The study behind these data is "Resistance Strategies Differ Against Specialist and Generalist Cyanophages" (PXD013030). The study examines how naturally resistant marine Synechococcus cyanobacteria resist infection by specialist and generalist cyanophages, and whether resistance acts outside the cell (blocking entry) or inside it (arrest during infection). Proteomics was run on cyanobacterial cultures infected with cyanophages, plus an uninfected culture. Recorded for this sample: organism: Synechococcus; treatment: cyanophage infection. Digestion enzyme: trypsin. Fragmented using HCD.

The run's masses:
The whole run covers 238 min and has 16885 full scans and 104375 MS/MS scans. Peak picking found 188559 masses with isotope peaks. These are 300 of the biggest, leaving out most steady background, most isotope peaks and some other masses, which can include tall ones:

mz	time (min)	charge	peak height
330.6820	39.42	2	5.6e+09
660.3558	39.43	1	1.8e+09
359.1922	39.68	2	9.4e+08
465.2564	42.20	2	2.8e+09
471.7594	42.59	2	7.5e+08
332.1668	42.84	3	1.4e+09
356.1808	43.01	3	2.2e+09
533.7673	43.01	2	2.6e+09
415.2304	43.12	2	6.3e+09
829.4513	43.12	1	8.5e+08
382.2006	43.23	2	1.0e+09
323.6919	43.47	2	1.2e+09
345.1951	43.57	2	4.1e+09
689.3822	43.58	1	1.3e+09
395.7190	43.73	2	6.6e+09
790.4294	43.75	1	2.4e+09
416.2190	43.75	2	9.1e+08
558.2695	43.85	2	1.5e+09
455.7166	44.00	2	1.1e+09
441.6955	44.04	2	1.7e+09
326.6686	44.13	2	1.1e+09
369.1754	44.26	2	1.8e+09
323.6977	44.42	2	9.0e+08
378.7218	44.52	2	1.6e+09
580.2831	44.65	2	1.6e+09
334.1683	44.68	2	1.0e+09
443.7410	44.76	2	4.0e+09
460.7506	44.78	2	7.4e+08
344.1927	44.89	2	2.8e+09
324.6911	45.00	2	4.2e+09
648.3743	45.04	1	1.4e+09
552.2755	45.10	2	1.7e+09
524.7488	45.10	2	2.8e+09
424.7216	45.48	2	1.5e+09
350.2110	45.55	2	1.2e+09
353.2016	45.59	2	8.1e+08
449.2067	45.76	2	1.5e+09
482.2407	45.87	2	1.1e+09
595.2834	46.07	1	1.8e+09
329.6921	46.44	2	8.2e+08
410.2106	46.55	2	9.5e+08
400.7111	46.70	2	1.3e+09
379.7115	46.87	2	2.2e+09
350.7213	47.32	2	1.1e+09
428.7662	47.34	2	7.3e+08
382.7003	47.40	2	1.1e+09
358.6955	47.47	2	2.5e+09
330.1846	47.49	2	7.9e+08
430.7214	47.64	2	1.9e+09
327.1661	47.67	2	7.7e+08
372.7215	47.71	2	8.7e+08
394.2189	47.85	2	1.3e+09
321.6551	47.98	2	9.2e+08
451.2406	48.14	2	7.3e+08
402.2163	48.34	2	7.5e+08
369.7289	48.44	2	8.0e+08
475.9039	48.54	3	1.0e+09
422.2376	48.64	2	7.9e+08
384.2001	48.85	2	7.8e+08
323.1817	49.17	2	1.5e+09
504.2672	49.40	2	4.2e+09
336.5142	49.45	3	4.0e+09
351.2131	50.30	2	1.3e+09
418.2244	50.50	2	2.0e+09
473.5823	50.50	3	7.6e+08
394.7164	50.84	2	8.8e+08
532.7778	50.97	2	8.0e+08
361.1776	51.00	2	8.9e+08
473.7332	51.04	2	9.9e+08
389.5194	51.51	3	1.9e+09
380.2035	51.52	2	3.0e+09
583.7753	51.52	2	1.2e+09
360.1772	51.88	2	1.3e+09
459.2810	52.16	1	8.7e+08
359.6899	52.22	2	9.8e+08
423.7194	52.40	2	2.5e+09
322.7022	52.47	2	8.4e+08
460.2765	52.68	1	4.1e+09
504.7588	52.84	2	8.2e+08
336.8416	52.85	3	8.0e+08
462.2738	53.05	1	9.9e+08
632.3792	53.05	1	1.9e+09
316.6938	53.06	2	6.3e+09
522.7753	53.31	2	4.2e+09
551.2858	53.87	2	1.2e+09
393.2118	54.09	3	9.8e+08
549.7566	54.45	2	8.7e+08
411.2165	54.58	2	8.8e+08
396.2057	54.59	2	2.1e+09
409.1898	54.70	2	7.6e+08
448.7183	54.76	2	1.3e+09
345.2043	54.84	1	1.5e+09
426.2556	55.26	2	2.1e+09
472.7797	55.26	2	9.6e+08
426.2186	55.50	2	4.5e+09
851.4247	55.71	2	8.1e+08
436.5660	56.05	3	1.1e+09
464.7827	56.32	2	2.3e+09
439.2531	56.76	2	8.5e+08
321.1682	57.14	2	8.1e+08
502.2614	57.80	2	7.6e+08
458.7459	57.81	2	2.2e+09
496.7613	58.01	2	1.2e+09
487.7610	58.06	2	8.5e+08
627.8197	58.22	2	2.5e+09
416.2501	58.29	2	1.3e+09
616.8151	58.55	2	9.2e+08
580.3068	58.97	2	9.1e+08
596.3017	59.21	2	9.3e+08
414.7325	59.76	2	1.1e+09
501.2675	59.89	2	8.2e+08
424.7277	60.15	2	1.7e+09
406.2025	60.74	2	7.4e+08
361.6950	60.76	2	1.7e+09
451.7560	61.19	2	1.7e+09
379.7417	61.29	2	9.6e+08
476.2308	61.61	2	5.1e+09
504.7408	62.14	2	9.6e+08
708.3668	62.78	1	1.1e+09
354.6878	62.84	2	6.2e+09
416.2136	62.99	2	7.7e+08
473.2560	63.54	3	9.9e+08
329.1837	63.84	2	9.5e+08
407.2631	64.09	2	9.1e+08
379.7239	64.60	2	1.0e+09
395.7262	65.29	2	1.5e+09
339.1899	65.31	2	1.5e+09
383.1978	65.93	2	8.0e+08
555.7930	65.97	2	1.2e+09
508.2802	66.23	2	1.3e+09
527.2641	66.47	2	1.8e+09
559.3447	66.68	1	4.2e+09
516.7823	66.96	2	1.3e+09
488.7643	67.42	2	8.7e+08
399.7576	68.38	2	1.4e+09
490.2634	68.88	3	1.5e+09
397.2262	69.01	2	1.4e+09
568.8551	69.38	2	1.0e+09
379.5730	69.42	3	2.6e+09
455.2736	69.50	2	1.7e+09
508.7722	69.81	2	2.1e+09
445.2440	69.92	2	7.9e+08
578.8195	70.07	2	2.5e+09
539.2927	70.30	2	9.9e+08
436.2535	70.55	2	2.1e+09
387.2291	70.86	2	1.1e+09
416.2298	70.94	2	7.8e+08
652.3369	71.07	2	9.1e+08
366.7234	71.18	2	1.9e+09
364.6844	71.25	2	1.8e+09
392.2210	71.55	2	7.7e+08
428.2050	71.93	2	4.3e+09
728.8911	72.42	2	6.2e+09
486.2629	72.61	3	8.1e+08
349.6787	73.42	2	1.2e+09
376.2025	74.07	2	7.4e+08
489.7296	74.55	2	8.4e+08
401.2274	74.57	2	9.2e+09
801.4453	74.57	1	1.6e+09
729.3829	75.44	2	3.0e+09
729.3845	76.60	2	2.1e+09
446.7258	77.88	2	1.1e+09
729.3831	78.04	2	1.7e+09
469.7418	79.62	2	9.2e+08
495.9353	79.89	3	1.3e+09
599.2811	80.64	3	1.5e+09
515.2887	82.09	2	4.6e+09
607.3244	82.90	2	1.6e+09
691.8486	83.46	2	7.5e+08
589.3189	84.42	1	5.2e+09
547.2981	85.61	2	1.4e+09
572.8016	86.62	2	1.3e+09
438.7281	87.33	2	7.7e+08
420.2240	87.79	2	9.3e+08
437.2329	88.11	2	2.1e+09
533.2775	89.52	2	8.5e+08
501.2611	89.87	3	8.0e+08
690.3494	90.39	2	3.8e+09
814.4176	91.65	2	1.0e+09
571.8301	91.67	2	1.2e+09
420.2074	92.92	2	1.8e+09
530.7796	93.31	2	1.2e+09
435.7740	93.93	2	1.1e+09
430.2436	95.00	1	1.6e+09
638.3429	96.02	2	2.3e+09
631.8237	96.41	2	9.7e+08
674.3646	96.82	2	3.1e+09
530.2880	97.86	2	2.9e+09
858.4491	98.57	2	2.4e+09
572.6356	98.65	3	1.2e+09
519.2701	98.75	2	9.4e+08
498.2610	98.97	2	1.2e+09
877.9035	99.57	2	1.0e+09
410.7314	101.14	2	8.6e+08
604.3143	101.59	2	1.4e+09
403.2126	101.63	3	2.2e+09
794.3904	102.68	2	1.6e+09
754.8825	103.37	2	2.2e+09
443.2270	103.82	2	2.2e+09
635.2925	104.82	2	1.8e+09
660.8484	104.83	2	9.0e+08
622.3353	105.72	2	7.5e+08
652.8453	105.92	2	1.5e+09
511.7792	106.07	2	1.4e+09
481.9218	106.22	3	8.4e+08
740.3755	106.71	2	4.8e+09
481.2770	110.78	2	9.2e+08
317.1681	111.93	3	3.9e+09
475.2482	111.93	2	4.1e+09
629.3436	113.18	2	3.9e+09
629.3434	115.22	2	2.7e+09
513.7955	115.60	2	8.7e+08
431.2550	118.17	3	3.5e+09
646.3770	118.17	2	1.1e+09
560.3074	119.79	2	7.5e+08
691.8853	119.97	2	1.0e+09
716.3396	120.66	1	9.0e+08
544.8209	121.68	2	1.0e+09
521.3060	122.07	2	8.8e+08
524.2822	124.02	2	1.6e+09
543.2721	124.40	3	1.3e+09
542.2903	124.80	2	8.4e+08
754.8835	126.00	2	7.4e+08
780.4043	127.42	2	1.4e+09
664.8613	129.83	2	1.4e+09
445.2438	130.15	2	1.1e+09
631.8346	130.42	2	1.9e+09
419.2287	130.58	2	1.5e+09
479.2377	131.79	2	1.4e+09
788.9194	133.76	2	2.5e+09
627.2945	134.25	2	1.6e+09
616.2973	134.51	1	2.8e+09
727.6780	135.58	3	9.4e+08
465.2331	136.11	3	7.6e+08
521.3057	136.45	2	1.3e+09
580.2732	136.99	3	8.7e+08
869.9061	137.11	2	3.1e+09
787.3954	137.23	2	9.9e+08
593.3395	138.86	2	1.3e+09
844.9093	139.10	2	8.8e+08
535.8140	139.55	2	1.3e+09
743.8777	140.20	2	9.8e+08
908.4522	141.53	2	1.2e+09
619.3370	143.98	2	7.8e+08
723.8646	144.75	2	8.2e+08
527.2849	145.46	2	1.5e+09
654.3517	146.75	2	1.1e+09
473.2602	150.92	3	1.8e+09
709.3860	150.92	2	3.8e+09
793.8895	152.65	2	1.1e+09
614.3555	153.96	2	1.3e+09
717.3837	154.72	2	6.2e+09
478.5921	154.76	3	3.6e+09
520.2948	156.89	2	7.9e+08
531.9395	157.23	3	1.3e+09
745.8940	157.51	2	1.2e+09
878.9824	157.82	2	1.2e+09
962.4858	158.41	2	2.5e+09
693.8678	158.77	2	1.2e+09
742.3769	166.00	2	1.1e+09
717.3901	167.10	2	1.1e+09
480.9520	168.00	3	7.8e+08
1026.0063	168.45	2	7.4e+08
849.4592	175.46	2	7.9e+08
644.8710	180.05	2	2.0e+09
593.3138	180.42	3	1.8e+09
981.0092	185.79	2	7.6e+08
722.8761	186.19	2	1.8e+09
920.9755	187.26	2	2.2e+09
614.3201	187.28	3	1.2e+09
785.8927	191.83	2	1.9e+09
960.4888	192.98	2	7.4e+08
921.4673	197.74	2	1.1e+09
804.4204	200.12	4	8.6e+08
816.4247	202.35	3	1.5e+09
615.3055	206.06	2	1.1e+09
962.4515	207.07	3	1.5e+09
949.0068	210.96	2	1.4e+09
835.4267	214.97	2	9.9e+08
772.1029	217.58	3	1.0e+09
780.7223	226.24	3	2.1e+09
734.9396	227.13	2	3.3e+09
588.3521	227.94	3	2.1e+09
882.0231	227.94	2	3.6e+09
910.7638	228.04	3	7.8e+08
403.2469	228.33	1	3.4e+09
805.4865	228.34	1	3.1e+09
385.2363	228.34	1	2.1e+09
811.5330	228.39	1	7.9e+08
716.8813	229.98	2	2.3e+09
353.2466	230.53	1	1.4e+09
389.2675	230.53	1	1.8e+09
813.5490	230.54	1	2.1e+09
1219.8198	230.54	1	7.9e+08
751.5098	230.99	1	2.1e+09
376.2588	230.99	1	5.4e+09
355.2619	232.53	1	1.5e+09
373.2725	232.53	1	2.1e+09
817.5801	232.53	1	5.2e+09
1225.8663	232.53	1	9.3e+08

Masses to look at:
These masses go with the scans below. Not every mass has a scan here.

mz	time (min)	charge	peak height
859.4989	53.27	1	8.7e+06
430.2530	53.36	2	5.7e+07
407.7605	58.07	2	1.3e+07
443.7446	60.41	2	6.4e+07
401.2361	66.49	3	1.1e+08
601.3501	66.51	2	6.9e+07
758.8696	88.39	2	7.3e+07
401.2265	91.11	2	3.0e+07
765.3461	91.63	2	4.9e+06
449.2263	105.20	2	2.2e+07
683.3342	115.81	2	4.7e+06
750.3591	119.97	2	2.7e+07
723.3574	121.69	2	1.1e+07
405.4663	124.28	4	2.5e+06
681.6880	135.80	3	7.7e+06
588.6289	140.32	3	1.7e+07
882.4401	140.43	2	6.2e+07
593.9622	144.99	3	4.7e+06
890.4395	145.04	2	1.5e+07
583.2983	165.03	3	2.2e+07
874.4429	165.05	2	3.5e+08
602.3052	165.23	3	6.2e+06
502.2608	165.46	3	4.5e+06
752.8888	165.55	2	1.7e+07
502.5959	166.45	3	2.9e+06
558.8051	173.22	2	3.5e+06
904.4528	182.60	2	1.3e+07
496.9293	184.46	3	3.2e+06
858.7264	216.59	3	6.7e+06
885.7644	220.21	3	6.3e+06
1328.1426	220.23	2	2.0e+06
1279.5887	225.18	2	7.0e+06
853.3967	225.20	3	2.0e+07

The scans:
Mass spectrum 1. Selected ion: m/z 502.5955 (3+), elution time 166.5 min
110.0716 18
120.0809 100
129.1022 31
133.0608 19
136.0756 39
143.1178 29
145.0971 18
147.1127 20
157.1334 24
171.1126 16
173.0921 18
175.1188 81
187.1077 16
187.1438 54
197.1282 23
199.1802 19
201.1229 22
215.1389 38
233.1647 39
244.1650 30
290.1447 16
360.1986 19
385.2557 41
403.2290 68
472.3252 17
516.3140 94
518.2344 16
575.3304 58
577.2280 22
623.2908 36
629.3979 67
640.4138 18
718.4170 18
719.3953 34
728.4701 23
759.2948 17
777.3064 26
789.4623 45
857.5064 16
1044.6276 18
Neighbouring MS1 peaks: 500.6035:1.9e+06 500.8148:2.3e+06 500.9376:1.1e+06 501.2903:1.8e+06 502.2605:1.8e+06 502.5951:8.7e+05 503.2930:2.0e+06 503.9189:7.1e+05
Possible peptides: {"TAAAM[+15.9949]DAEVLLLDR picked at isotope +1": 0.99}
Peak annotations:
  175.12 y1
  290.14 y2
  403.23 y3
  516.31 y4
  629.40 y5
  728.47 y6
  857.51 y7
  173.09 b2
  577.23 b6
  777.31 b8
  759.29 b8-H2O
  145.10 a2

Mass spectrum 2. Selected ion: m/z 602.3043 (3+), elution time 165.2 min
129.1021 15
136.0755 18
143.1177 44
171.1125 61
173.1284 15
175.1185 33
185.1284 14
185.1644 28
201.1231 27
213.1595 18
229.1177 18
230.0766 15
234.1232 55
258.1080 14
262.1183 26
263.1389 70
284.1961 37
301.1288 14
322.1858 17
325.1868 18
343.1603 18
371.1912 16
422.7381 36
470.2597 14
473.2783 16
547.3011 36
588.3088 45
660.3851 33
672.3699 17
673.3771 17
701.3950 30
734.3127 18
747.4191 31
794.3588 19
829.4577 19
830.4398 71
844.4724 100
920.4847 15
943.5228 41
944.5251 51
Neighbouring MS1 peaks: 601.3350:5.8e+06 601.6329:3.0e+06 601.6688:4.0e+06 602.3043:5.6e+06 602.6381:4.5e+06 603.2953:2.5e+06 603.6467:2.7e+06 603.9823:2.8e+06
Possible peptides: {"[+57.0215]-GFAQGTDLNPSLMQIR": 0.40}
Peak annotations:
  175.12 y1
  547.30 y4
  660.39 y5
  747.42 y6
  844.47 y7
  422.74 y7^2
  262.12 b2
  734.31 b7
  322.19 y5-NH3^2
  234.12 a2
  325.19 internal LNP
  343.16 internal DLN

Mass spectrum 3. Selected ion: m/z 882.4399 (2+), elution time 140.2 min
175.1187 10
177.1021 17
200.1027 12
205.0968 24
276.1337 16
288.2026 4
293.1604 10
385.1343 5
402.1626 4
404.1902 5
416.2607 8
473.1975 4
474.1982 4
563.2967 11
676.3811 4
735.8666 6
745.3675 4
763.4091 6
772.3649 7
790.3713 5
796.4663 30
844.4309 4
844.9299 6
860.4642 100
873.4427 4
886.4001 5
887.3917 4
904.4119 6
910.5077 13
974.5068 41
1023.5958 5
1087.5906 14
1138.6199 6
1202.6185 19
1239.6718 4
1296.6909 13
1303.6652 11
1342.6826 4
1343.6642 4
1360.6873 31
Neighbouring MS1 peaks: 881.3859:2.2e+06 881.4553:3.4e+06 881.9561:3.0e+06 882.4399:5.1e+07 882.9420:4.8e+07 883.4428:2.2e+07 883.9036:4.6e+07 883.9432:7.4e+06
Possible peptides: {"GFAQGTDLNPSLM[+15.9949]QIR": 0.99}
Peak annotations:
  175.12 y1
  288.20 y2
  416.26 y3
  563.30 y4
  676.38 y5
  763.41 y6
  860.46 y7
  974.51 y8
  1087.59 y9
  1202.62 y10
  1303.67 y11
  1360.69 y12
  205.10 b2
  276.13 b3
  404.19 b4
  790.37 b8
  904.41 b9
  796.47 y7-CH4SO
  910.51 y8-CH4SO
  1023.60 y9-CH4SO
  1138.62 y10-CH4SO
  1239.67 y11-CH4SO
  1296.69 y12-CH4SO
  1342.68 y12-H2O
  1343.66 y12-NH3
  735.87 y13-H2O^2
  844.93 y15-H2O^2
  772.36 b8-H2O
  886.40 b9-H2O
  887.39 b9-NH3
  177.10 a2
  200.10 internal AQ
  402.16 internal QGTD

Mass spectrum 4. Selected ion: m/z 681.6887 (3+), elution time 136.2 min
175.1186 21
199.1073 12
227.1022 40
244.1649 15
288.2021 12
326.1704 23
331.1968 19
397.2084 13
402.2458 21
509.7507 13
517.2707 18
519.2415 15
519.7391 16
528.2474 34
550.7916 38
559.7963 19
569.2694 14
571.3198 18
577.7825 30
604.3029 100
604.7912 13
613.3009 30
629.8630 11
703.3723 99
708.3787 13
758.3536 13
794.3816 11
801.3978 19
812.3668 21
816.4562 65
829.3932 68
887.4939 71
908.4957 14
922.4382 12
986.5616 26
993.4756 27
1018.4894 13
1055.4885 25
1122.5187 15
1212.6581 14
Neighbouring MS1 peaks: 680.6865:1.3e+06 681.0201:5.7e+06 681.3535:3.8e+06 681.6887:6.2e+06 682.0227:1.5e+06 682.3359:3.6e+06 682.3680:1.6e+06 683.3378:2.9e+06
Possible peptides: {"QFRDPNAPEVALVSDQVR picked at isotope +2": 0.99}
Peak annotations:
  175.12 y1
  402.25 y3
  517.27 y4
  604.30 y5
  703.37 y6
  816.46 y7
  887.49 y8
  986.56 y9
  1212.66 y11
  758.35 b6
  829.39 b7
  1055.49 b9
  528.25 b9^2
  577.78 b10^2
  613.30 b11^2
  812.37 b7-NH3
  519.24 b9-H2O^2
  519.74 b9-NH3^2
  569.27 b10-NH3^2
  604.79 b11-NH3^2
  801.40 a7
  199.11 internal PE-CO
  227.10 internal PE
  326.17 internal PEV
  397.21 internal APEV

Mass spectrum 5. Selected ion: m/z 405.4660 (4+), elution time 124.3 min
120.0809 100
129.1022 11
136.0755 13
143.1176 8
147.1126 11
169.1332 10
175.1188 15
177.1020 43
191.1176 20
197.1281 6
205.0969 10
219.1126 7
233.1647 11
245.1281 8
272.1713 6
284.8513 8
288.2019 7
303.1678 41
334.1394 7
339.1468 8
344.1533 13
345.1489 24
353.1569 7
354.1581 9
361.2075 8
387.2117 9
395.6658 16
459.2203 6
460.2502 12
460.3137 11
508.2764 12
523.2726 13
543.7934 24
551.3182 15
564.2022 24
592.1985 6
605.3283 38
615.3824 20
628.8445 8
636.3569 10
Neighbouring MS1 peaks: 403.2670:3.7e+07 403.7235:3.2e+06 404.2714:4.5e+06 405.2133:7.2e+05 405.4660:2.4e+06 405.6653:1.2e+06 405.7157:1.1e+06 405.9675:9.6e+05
Possible peptides: {"AFGSGIAELHLHNPR": 0.99}
Peak annotations:
  175.12 y1
  272.17 y2
  523.27 y4
  636.36 y5
  387.21 y6^2
  508.28 y8^2
  543.79 y9^2
  628.84 y11^2
  219.11 b2
  191.12 a2
  120.08 immonium F

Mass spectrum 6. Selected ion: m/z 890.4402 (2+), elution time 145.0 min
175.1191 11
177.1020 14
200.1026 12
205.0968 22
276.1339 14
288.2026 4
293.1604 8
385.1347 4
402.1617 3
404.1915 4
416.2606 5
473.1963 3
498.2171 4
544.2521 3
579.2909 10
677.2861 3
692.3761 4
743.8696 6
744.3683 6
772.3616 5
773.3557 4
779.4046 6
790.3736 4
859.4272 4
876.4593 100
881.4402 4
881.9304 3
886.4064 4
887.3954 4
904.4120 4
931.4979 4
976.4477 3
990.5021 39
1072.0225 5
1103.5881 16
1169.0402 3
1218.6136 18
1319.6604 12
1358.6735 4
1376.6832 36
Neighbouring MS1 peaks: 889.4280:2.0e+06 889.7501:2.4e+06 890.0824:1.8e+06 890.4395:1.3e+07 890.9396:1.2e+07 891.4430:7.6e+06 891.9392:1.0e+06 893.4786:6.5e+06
Compared with scan 3, this peptide measures about 16.00 Da heavier. The peaks in common include that scan's b2, b3, b4, b8, b9, y1, y2 and y3. Shifted by that mass: scan 3's y4 to 579.29, y5 to 692.38, y6 to 779.40, y7 to 876.46, y8 to 990.50.
Possible peptides: {"GFAQGTDLNPSLM[+31.9898]QIR": 0.90}
Peak annotations:
  175.12 y1
  288.20 y2
  416.26 y3
  579.29 y4
  692.38 y5
  779.40 y6
  876.46 y7
  990.50 y8
  1103.59 y9
  1218.61 y10
  1319.66 y11
  1376.68 y12
  205.10 b2
  276.13 b3
  404.19 b4
  677.29 b7
  790.37 b8
  904.41 b9
  859.43 y7-NH3
  1358.67 y12-H2O
  743.87 y13-H2O^2
  544.25 b6-H2O
  772.36 b8-H2O
  886.41 b9-H2O
  887.40 b9-NH3
  177.10 a2
  881.44 parent-H2O^2
  881.93 parent-NH3^2
  200.10 internal AQ
  402.16 internal QGTD
  744.37 y13-H2O^2 iso1

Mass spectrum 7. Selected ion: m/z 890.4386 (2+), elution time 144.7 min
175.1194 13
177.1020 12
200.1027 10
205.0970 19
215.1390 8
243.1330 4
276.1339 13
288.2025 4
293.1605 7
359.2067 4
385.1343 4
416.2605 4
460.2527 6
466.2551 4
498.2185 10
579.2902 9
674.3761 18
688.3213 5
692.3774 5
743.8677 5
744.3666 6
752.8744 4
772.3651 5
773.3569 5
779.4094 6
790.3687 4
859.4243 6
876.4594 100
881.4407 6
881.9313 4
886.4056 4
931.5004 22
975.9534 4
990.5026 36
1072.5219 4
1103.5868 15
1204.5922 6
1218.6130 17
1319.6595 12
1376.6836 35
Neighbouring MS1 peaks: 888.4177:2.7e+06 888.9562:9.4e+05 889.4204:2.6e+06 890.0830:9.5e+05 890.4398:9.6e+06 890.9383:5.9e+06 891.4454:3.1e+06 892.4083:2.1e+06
Same precursor as scan 6 and at about the same time. Recurring here: that scan's y5, y6, y7, y8, y9, y10, y11 and y12.
Possible peptides: {"GFAQGTDLNPSLM[+31.9898]QIR": 0.90}
Peak annotations:
  175.12 y1
  288.20 y2
  416.26 y3
  579.29 y4
  692.38 y5
  779.41 y6
  876.46 y7
  990.50 y8
  1103.59 y9
  1218.61 y10
  1319.66 y11
  1376.68 y12
  752.87 y13^2
  205.10 b2
  276.13 b3
  790.37 b8
  743.87 y13-H2O^2
  744.37 y13-NH3^2
  772.37 b8-H2O
  886.41 b9-H2O
  177.10 a2
  881.93 parent-NH3^2
  200.10 internal AQ

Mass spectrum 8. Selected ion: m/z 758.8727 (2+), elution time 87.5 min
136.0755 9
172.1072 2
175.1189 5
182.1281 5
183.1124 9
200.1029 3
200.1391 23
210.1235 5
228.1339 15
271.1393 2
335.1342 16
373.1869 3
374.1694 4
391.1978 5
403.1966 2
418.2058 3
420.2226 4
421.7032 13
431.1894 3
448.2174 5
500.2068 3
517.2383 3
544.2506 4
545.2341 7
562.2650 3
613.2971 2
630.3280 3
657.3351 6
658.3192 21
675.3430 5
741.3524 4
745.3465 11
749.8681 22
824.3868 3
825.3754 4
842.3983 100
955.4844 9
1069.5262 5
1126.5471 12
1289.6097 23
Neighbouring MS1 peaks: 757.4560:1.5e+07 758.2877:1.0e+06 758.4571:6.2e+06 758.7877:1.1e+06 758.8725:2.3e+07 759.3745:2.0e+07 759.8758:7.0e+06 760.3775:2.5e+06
Possible peptides: {"QVYGNLPPTENER": 0.99}
Peak annotations:
  175.12 y1
  418.21 y3
  745.35 y6
  842.40 y7
  421.70 y7^2
  955.48 y8
  1069.53 y9
  1126.55 y10
  1289.61 y11
  228.13 b2
  391.20 b3
  448.22 b4
  562.27 b5
  675.34 b6
  824.39 y7-H2O
  825.38 y7-NH3
  210.12 b2-H2O
  373.19 b3-H2O
  374.17 b3-NH3
  431.19 b4-NH3
  544.25 b5-H2O
  545.23 b5-NH3
  657.34 b6-H2O
  658.32 b6-NH3
  200.14 a2
  420.22 a4
  749.87 parent-H2O^2
  335.13 internal YGN
  136.08 immonium Y

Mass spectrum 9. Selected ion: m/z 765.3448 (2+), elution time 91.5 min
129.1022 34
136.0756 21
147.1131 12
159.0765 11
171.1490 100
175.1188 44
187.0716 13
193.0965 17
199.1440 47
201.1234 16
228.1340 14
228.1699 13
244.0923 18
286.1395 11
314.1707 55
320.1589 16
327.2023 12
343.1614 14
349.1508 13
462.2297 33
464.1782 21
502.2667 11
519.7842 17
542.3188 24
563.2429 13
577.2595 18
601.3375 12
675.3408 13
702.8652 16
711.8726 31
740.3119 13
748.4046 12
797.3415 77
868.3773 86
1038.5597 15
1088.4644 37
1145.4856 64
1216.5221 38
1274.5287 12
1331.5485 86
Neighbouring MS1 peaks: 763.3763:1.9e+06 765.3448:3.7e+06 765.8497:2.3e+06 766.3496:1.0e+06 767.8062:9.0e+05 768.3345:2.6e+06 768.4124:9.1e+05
Possible peptides: no reliable match

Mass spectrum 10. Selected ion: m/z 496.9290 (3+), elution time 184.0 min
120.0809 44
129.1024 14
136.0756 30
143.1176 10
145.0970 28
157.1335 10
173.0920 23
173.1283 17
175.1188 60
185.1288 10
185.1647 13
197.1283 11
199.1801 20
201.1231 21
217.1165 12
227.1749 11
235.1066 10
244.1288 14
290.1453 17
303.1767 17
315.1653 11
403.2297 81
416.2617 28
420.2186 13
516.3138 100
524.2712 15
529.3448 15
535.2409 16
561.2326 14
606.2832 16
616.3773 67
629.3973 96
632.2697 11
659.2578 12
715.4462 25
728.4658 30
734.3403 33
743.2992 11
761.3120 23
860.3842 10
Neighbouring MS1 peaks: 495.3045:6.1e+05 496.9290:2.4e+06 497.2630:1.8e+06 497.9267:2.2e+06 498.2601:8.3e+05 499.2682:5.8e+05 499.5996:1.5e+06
Possible peptides: {"TAAAMDAEVLLLDR": 0.99}
Peak annotations:
  175.12 y1
  290.15 y2
  403.23 y3
  516.31 y4
  629.40 y5
  728.47 y6
  173.09 b2
  244.13 b3
  315.17 b4
  561.23 b6
  632.27 b7
  761.31 b8
  860.38 b9
  743.30 b8-H2O
  145.10 a2
  199.18 internal LL-CO
  227.17 internal LL

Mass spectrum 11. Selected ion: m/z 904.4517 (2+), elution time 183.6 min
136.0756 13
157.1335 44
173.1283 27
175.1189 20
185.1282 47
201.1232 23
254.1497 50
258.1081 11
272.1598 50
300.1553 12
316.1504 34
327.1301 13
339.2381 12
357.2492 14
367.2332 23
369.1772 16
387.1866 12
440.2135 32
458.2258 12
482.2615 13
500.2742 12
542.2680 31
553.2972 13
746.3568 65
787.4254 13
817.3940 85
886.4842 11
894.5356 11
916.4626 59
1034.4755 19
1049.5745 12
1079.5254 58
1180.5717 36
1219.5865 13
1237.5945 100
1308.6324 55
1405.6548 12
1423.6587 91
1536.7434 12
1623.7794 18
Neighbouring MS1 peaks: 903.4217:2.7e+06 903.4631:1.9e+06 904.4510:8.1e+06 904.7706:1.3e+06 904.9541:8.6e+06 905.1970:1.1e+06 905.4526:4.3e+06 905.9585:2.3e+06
Possible peptides: {"ALSIDAGTYEAGFSHLR": 0.75}
Peak annotations:
  175.12 y1
  787.43 y7
  916.46 y8
  1079.53 y9
  1180.57 y10
  1237.59 y11
  1308.63 y12
  1423.66 y13
  1536.74 y14
  1623.78 y15
  185.13 b2
  272.16 b3
  500.27 b5
  817.39 b16^2
  1219.59 y11-H2O
  1405.65 y13-H2O
  254.15 b3-H2O
  367.23 b4-H2O
  482.26 b5-H2O
  553.30 b6-H2O
  157.13 a2
  173.13 internal LS-CO
  201.12 internal LS
  258.11 internal EAG
  300.16 internal IDA
  316.15 internal SID
  387.19 internal SIDA
  136.08 immonium Y

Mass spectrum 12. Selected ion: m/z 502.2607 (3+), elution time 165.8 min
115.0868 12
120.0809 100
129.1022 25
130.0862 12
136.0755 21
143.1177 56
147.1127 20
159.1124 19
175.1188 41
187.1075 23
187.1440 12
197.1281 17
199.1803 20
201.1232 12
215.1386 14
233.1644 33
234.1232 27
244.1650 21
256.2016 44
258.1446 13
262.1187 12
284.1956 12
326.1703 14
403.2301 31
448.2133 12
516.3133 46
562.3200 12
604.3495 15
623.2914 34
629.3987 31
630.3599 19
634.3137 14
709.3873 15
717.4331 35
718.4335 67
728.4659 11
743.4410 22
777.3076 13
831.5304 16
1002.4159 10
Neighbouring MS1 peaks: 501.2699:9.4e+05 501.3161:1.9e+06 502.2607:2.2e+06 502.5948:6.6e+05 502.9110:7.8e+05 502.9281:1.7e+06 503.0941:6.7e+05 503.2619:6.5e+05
Relative to scan 10, the neutral mass is about 16.00 Da heavier. Recurring here: that scan's y1, y3, y4, y5 and y6. Moved by the same mass: that scan's b8 to 777.31.
Possible peptides: {"TAAAM[+15.9949]DAEVLLLDR": 0.90}
Peak annotations:
  175.12 y1
  403.23 y3
  516.31 y4
  629.40 y5
  728.47 y6
  777.31 b8

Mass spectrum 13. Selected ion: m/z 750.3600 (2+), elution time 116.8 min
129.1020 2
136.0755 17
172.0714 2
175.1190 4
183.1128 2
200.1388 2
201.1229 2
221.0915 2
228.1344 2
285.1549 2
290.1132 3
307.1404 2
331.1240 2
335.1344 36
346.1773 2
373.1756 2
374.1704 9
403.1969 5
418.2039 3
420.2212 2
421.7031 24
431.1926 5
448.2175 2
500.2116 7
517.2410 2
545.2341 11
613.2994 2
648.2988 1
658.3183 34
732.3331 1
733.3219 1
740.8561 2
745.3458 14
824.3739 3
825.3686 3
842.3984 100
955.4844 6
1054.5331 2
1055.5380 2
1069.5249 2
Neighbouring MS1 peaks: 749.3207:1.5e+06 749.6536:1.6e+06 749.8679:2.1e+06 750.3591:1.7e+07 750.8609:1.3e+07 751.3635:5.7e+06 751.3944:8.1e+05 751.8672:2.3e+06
Relative to scan 8, the neutral mass is about 17.03 Da lighter. Recurring here: scan 8's y1, y3, y6, y7, y7^2, y8 and y9. Shifted by that mass: scan 8's b3 to 374.17, b4 to 431.19, b5 to 545.23, b6 to 658.32.
Possible peptides: {"[-17.0265]-QVYGNLPPTENER": 0.99}
Peak annotations:
  175.12 y1
  418.20 y3
  648.30 y5
  745.35 y6
  373.18 y6^2
  842.40 y7
  421.70 y7^2
  955.48 y8
  1069.52 y9
  374.17 b3
  431.19 b4
  545.23 b5
  658.32 b6
  825.37 y7-NH3
  183.11 a2
  346.18 a3
  403.20 a4
  517.24 a5
  172.07 internal GN
  200.14 internal NL-CO
  221.09 internal YG
  228.13 internal NL
  285.15 internal GNL
  335.13 internal YGN
  448.22 internal YGNL
  136.08 immonium Y

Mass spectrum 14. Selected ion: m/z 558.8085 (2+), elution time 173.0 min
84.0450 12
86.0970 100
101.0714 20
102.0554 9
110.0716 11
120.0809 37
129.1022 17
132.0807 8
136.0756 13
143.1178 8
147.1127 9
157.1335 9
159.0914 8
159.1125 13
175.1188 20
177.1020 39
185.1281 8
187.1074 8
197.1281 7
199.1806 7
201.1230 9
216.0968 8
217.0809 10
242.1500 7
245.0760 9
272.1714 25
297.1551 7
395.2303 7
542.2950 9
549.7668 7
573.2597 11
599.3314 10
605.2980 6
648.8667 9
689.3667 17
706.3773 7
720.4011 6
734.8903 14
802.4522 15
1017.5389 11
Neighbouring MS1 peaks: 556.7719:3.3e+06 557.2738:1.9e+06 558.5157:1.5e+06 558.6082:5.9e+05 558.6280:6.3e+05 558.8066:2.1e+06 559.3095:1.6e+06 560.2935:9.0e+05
Possible peptides: {"VSQIFFTFK": 0.99}
Peak annotations:
  147.11 y1
  395.23 y3
  542.30 y4
  689.37 y5
  802.45 y6
  1017.54 y8
  187.11 b2
  129.10 y1-H2O
  297.16 b3-H2O
  159.11 a2
  216.10 internal SQ
  242.15 internal QI
  84.05 immonium Q-NH3
  86.10 immonium L/I
  101.07 immonium Q
  120.08 immonium F

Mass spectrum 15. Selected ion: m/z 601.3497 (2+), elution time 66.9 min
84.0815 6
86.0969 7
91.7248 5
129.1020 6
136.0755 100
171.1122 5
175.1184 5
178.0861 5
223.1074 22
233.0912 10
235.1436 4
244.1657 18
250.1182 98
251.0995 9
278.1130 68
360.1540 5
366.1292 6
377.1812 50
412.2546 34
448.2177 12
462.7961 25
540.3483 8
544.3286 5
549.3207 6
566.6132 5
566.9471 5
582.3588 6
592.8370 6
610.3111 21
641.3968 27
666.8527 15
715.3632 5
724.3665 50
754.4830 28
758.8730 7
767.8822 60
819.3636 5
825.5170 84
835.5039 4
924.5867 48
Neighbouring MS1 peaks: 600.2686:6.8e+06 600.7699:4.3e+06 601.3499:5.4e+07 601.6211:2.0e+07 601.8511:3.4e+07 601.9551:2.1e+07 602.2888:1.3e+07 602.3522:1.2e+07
Possible peptides: {"NYVALTKPAPK": 0.99}
Peak annotations:
  244.17 y2
  412.25 y4
  540.35 y5
  641.40 y6
  754.48 y7
  825.52 y8
  924.59 y9
  462.80 y9^2
  544.33 y10^2
  278.11 b2
  377.18 b3
  448.22 b4
  129.10 y1-H2O
  360.15 b3-NH3
  250.12 a2
  592.84 parent-NH3^2
  171.11 internal VA
  84.08 immonium K-NH3
  86.10 immonium L/I
  136.08 immonium Y

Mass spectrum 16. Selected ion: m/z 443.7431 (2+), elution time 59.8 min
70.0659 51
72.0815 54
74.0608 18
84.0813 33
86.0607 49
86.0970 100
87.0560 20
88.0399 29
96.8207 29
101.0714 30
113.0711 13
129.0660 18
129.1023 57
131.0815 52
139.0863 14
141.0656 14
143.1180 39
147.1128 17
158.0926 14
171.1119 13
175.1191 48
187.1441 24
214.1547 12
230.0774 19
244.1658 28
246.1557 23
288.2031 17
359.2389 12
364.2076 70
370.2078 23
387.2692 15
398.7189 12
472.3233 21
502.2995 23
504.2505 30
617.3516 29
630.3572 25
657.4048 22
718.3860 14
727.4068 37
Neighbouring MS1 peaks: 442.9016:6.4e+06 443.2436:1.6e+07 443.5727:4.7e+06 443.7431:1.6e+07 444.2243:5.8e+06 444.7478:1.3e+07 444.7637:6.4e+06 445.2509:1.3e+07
Possible peptides: {"NDGQLLAR": 0.90}
Peak annotations:
  175.12 y1
  246.16 y2
  359.24 y3
  472.32 y4
  657.40 y6
  230.08 b2
  158.09 y1-NH3
  87.06 a1
  86.10 immonium L/I
  88.04 immonium D
  101.07 immonium Q

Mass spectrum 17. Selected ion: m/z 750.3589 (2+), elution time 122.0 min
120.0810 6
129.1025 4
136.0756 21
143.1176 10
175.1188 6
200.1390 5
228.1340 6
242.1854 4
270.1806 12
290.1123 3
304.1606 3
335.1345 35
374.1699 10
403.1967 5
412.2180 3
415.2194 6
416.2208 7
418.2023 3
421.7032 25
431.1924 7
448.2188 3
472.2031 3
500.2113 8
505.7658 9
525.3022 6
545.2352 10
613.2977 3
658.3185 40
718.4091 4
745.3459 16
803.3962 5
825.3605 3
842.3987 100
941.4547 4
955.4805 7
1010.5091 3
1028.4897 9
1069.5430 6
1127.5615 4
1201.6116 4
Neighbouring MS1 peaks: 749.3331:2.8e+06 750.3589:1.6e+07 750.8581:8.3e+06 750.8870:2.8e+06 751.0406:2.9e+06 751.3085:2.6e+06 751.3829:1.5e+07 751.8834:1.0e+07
Same precursor as scan 13, but 5 min later. The peaks in common include that scan's b5, b6, y1, y3, y6, y7, y7^2 and y8.
Possible peptides: {"[-17.0265]-QVYGNLPPTENER": 0.99}
Peak annotations:
  175.12 y1
  304.16 y2
  418.20 y3
  745.35 y6
  842.40 y7
  421.70 y7^2
  955.48 y8
  374.17 b3
  431.19 b4
  545.24 b5
  658.32 b6
  403.20 a4
  200.14 internal NL-CO
  228.13 internal NL
  335.13 internal YGN
  448.22 internal YGNL
  136.08 immonium Y

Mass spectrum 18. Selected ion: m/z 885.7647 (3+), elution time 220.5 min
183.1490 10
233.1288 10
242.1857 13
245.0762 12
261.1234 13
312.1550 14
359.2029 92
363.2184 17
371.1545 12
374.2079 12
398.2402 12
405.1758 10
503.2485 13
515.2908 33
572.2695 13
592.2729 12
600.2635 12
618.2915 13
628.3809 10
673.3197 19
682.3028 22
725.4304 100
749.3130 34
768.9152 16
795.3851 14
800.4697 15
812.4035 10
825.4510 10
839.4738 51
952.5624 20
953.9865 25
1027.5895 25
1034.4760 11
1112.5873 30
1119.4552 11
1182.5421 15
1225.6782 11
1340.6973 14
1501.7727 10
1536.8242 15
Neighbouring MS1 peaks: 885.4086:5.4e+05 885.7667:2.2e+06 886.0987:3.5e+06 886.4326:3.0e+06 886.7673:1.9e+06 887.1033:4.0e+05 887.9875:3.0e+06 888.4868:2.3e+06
Possible peptides: {"EDMPYLPDGTPVDIC[+57.0215]LNPLGVPSR": 0.99}
Peak annotations:
  359.20 y3
  515.29 y5
  628.38 y6
  725.43 y7
  363.22 y7^2
  839.47 y8
  952.56 y9
  1112.59 y10
  1225.68 y11
  1340.70 y12
  1536.82 y14
  768.92 y14^2
  953.99 y18^2
  245.08 b2
  749.31 b6
  1119.46 b10
  233.13 internal PY-CO
  261.12 internal PY
  312.16 internal PVD
  371.15 internal PDGT
  374.21 internal PYL

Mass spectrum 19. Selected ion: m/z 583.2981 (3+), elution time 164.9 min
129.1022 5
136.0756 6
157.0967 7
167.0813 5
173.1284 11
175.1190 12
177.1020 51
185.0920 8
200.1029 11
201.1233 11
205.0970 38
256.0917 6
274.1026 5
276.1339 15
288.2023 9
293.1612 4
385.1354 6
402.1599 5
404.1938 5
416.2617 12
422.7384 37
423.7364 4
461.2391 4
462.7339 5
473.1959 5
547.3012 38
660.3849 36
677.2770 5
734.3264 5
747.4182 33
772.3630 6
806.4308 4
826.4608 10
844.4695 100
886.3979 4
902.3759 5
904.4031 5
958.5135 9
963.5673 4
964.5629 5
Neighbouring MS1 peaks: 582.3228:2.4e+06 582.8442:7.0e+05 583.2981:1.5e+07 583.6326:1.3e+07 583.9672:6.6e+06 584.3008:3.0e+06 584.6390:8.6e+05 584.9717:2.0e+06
Compared with scan 3, this peptide measures about 15.99 Da lighter. Recurring here: that scan's b2, b3, b4, y1, y2 and y3. Shifted by that mass: that scan's y4 to 547.30, y5 to 660.38, y6 to 747.42, y7 to 844.47, y8 to 958.51.
Possible peptides: {"GFAQGTDLNPSLMQIR": 0.99}
Peak annotations:
  175.12 y1
  288.20 y2
  416.26 y3
  547.30 y4
  660.38 y5
  747.42 y6
  844.47 y7
  422.74 y7^2
  958.51 y8
  205.10 b2
  276.13 b3
  404.19 b4
  826.46 y7-H2O
  772.36 b8-H2O
  886.40 b9-H2O
  177.10 a2
  157.10 internal PS-CO
  167.08 internal PS-H2O
  173.13 internal SL-CO
  185.09 internal PS
  200.10 internal AQ
  201.12 internal SL
  256.09 internal GTD-H2O
  274.10 internal GTD
  402.16 internal QGTD

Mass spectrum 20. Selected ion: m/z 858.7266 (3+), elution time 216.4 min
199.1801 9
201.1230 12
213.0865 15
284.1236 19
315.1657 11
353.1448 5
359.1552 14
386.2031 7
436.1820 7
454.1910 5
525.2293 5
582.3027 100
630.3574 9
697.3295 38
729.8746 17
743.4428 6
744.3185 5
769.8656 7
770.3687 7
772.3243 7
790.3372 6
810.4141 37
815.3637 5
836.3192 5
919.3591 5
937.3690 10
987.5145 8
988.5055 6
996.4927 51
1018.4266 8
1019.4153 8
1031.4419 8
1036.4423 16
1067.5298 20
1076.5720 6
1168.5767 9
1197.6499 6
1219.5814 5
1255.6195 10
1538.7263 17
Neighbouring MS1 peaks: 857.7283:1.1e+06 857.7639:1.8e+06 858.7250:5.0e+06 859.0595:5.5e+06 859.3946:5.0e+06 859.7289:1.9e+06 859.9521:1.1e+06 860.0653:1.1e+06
Possible peptides: {"SINASDMAM[+15.9949]VPDASTAWIDPFYR": 0.95, "SINASDM[+15.9949]AMVPDASTAWIDPFYR": 0.05}
These differ only in where the modification sits.
Peak annotations, assuming the first:
  582.30 y4
  697.33 y5
  810.41 y6
  996.49 y7
  1067.53 y8
  1168.58 y9
  1255.62 y10
  1538.73 y13
  769.87 y13^2
  201.12 b2
  315.17 b3
  386.20 b4
  790.34 b8
  937.37 b9
  1036.44 b10
  772.32 b8-H2O
  919.36 b9-H2O
  1018.43 b10-H2O
  1019.42 b10-NH3
  213.09 internal PD
  284.12 internal PDA
  770.37 y13^2 iso1

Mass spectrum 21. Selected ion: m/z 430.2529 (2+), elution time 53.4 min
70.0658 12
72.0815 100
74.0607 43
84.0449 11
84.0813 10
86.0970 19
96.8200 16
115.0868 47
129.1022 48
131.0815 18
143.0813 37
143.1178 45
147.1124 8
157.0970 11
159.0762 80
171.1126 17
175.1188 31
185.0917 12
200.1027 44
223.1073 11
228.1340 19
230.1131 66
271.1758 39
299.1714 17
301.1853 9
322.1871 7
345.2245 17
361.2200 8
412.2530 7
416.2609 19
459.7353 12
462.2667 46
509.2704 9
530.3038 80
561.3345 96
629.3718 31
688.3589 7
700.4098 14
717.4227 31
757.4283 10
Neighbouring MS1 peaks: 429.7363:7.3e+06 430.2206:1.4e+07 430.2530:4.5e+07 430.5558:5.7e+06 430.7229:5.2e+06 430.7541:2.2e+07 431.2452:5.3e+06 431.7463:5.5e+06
Possible peptides: {"AAGVVTVSR": 0.99}
Peak annotations:
  175.12 y1
  361.22 y3
  462.27 y4
  561.33 y5
  717.42 y7
  143.08 b2
  200.10 b3
  299.17 b4
  115.09 a2
  271.18 a4
  129.10 internal GV-CO
  157.10 internal GV
  228.13 internal AGV
  72.08 immonium V
  74.06 immonium T

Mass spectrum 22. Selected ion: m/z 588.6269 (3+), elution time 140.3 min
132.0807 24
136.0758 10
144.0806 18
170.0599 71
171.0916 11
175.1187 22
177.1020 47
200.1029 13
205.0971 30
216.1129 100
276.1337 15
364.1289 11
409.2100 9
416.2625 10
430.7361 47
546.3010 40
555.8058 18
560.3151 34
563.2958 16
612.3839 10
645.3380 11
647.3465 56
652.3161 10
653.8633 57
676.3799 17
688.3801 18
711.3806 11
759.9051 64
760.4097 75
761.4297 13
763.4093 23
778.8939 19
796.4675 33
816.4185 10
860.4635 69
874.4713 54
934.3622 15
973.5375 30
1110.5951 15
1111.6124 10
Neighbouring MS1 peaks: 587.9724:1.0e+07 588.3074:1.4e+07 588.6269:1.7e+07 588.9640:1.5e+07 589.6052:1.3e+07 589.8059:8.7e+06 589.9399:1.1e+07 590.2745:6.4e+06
The same neutral mass as scan 3, at another charge and at about the same time. The peaks in common include that scan's b2, b3, y1, y3, y4, y5, y6 and y7.
Possible peptides: {"GFAQGTDLNPSLM[+15.9949]QIR": 0.99}
Peak annotations:
  175.12 y1
  416.26 y3
  563.30 y4
  676.38 y5
  763.41 y6
  860.46 y7
  430.74 y7^2
  205.10 b2
  276.13 b3
  612.38 y5-CH4SO
  796.47 y7-CH4SO
  177.10 a2

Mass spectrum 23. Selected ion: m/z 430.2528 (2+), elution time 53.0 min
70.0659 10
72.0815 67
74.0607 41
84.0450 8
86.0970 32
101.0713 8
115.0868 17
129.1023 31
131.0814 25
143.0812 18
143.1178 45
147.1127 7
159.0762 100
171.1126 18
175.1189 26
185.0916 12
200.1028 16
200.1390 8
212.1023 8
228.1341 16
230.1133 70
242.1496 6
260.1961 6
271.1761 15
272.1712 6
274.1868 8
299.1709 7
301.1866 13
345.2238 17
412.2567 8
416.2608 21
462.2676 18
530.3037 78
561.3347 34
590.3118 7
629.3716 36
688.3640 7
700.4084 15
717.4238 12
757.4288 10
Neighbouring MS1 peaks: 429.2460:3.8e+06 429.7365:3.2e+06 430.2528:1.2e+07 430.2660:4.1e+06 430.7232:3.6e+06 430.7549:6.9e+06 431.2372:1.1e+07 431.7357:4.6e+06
Same precursor as scan 21 and at about the same time. Recurring here: that scan's b2, b3, b4, y1, y4, y5 and y7.
Possible peptides: {"AAGVVTVSR": 0.99}
Peak annotations:
  175.12 y1
  462.27 y4
  561.33 y5
  717.42 y7
  143.08 b2
  200.10 b3
  299.17 b4
  115.09 a2
  271.18 a4
  228.13 internal AGV
  72.08 immonium V
  74.06 immonium T

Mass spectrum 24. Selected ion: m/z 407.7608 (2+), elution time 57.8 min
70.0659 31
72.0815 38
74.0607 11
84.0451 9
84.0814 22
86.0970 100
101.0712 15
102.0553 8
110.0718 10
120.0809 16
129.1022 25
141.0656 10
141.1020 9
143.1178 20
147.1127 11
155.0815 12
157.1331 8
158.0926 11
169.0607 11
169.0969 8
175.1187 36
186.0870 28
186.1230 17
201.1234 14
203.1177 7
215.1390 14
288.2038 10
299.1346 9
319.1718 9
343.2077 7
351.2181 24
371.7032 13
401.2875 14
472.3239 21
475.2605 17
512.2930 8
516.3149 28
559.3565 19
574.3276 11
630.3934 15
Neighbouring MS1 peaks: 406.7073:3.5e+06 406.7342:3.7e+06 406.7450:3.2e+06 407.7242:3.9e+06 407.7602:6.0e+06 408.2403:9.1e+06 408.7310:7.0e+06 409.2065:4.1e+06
Possible peptides: {"QLTALLR": 0.65}
Peak annotations:
  175.12 y1
  288.20 y2
  401.29 y3
  472.32 y4
  158.09 y1-NH3
  101.07 a1
  74.06 immonium T
  84.05 immonium Q-NH3
  86.10 immonium L/I

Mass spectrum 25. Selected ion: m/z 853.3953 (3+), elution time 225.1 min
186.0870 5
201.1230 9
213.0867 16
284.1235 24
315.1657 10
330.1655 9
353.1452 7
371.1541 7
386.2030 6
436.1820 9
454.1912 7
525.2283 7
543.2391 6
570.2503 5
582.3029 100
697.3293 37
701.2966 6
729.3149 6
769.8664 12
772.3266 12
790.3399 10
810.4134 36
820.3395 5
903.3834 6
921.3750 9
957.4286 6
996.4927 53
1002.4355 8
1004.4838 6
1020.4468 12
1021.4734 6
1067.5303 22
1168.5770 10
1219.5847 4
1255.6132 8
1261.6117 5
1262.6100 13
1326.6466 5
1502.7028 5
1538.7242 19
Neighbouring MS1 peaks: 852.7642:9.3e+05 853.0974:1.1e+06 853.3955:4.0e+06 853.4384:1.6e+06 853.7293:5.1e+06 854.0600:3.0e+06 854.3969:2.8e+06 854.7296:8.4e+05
Relative to scan 20, the neutral mass is about 15.99 Da lighter. Shared peaks include scan 20's y5, y6, y7, y8, y9, y10, y13 and y13^2. Moved by the same mass: scan 20's b9 to 921.38, b10 to 1020.45.
Possible peptides: {"SINASDMAMVPDASTAWIDPFYR": 0.99}
Peak annotations:
  582.30 y4
  697.33 y5
  810.41 y6
  996.49 y7
  1067.53 y8
  1168.58 y9
  1255.61 y10
  1326.65 y11
  1538.72 y13
  769.87 y13^2
  201.12 b2
  315.17 b3
  386.20 b4
  790.34 b8
  921.38 b9
  1020.45 b10
  570.25 b6-H2O
  701.30 b7-H2O
  772.33 b8-H2O
  1002.44 b10-H2O
  186.09 internal NA
  213.09 internal PD
  284.12 internal PDA
  371.15 internal PDAS
  543.24 internal PDASTA

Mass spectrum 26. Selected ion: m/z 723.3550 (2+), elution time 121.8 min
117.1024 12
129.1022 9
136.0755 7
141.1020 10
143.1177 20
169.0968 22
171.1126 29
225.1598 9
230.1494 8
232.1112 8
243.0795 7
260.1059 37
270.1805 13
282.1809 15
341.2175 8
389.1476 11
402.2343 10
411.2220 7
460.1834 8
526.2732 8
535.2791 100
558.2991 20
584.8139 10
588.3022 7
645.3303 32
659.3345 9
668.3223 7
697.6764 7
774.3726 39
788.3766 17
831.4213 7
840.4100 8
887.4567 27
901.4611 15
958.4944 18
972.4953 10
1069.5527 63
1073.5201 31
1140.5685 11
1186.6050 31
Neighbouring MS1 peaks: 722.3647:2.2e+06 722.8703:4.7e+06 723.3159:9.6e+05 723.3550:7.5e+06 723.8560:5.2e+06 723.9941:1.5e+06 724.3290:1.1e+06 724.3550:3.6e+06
Possible peptides: {"VC[+57.0215]LDALESPAASGR": 0.99}
Peak annotations:
  558.30 y6
  645.33 y7
  774.37 y8
  887.46 y9
  958.49 y10
  1073.52 y11
  1186.61 y12
  260.11 b2
  232.11 a2
  389.15 internal C[+57.0215]LD
  460.18 internal C[+57.0215]LDA

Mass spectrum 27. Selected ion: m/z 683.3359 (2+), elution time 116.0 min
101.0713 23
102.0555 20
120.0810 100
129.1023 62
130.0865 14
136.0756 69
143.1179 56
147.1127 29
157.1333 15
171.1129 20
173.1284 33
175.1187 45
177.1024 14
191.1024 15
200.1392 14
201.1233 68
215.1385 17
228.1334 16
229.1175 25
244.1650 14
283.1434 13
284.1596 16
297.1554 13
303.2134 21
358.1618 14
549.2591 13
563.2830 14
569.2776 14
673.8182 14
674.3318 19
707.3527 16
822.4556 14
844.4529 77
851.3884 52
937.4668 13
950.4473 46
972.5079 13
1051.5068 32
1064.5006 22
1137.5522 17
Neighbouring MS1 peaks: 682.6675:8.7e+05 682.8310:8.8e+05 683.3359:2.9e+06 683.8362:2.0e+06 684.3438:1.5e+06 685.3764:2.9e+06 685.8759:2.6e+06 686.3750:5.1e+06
Possible peptides: {"DIEADGFSIDRK": 0.90}
Peak annotations:
  147.11 y1
  303.21 y2
  822.46 y7
  937.47 y8
  1137.55 y10
  569.28 y10^2
  229.12 b2
  358.16 b3
  129.10 y1-H2O
  130.09 y1-NH3
  201.12 a2
  674.33 parent-H2O^2
  102.06 immonium E
  120.08 immonium F

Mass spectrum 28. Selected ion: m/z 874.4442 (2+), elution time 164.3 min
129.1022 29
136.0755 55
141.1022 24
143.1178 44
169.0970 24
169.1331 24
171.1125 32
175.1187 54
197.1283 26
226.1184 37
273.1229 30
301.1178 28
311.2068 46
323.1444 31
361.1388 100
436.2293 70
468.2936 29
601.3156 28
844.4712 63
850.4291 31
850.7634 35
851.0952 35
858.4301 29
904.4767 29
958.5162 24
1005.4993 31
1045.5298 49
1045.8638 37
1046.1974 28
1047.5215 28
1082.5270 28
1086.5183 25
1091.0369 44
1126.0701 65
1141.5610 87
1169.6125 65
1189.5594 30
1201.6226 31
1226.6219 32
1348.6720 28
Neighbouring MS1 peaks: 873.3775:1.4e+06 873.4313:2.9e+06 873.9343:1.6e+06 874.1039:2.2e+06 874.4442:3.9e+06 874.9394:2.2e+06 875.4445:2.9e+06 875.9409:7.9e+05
The same neutral mass as scan 19, in a different charge state. Shared peaks include scan 19's y1, y7 and y8.
Possible peptides: {"GFAQGTDLNPSLMQIR": 0.60}
Peak annotations:
  175.12 y1
  844.47 y7
  958.52 y8
  1169.61 y10-NH3

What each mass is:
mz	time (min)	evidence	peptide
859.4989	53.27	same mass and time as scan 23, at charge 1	AAGVVTVSR
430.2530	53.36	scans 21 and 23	AAGVVTVSR
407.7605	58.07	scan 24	QLTALLR (uncertain)
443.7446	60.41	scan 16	NDGQLLAR
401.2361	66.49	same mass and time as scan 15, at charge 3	NYVALTKPAPK
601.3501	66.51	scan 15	NYVALTKPAPK
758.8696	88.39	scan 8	QVYGNLPPTENER
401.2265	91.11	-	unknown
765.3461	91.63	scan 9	unknown
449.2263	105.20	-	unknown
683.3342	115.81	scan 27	DIEADGFSIDRK
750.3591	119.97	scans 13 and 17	[-17.0265]-QVYGNLPPTENER
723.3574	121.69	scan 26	VC[+57.0215]LDALESPAASGR
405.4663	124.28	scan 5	AFGSGIAELHLHNPR
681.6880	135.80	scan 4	QFRDPNAPEVALVSDQVR picked at isotope +2
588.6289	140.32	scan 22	GFAQGTDLNPSLM[+15.9949]QIR
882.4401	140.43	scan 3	GFAQGTDLNPSLM[+15.9949]QIR
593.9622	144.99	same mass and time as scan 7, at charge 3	GFAQGTDLNPSLM[+31.9898]QIR
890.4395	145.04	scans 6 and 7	GFAQGTDLNPSLM[+31.9898]QIR
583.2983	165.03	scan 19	GFAQGTDLNPSLMQIR
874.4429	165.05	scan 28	GFAQGTDLNPSLMQIR (uncertain)
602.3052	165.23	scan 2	[+57.0215]-GFAQGTDLNPSLMQIR (only a guess)
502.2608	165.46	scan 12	TAAAM[+15.9949]DAEVLLLDR
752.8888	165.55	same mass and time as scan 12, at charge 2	TAAAM[+15.9949]DAEVLLLDR
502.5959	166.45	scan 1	TAAAM[+15.9949]DAEVLLLDR picked at isotope +1
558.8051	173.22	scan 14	VSQIFFTFK
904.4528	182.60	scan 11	ALSIDAGTYEAGFSHLR (uncertain)
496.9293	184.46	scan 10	TAAAMDAEVLLLDR
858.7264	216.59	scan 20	SINASDMAM[+15.9949]VPDASTAWIDPFYR (site uncertain)
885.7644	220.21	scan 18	EDMPYLPDGTPVDIC[+57.0215]LNPLGVPSR
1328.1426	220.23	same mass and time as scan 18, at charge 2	EDMPYLPDGTPVDIC[+57.0215]LNPLGVPSR
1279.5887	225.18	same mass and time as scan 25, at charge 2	SINASDMAMVPDASTAWIDPFYR
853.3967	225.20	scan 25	SINASDMAMVPDASTAWIDPFYR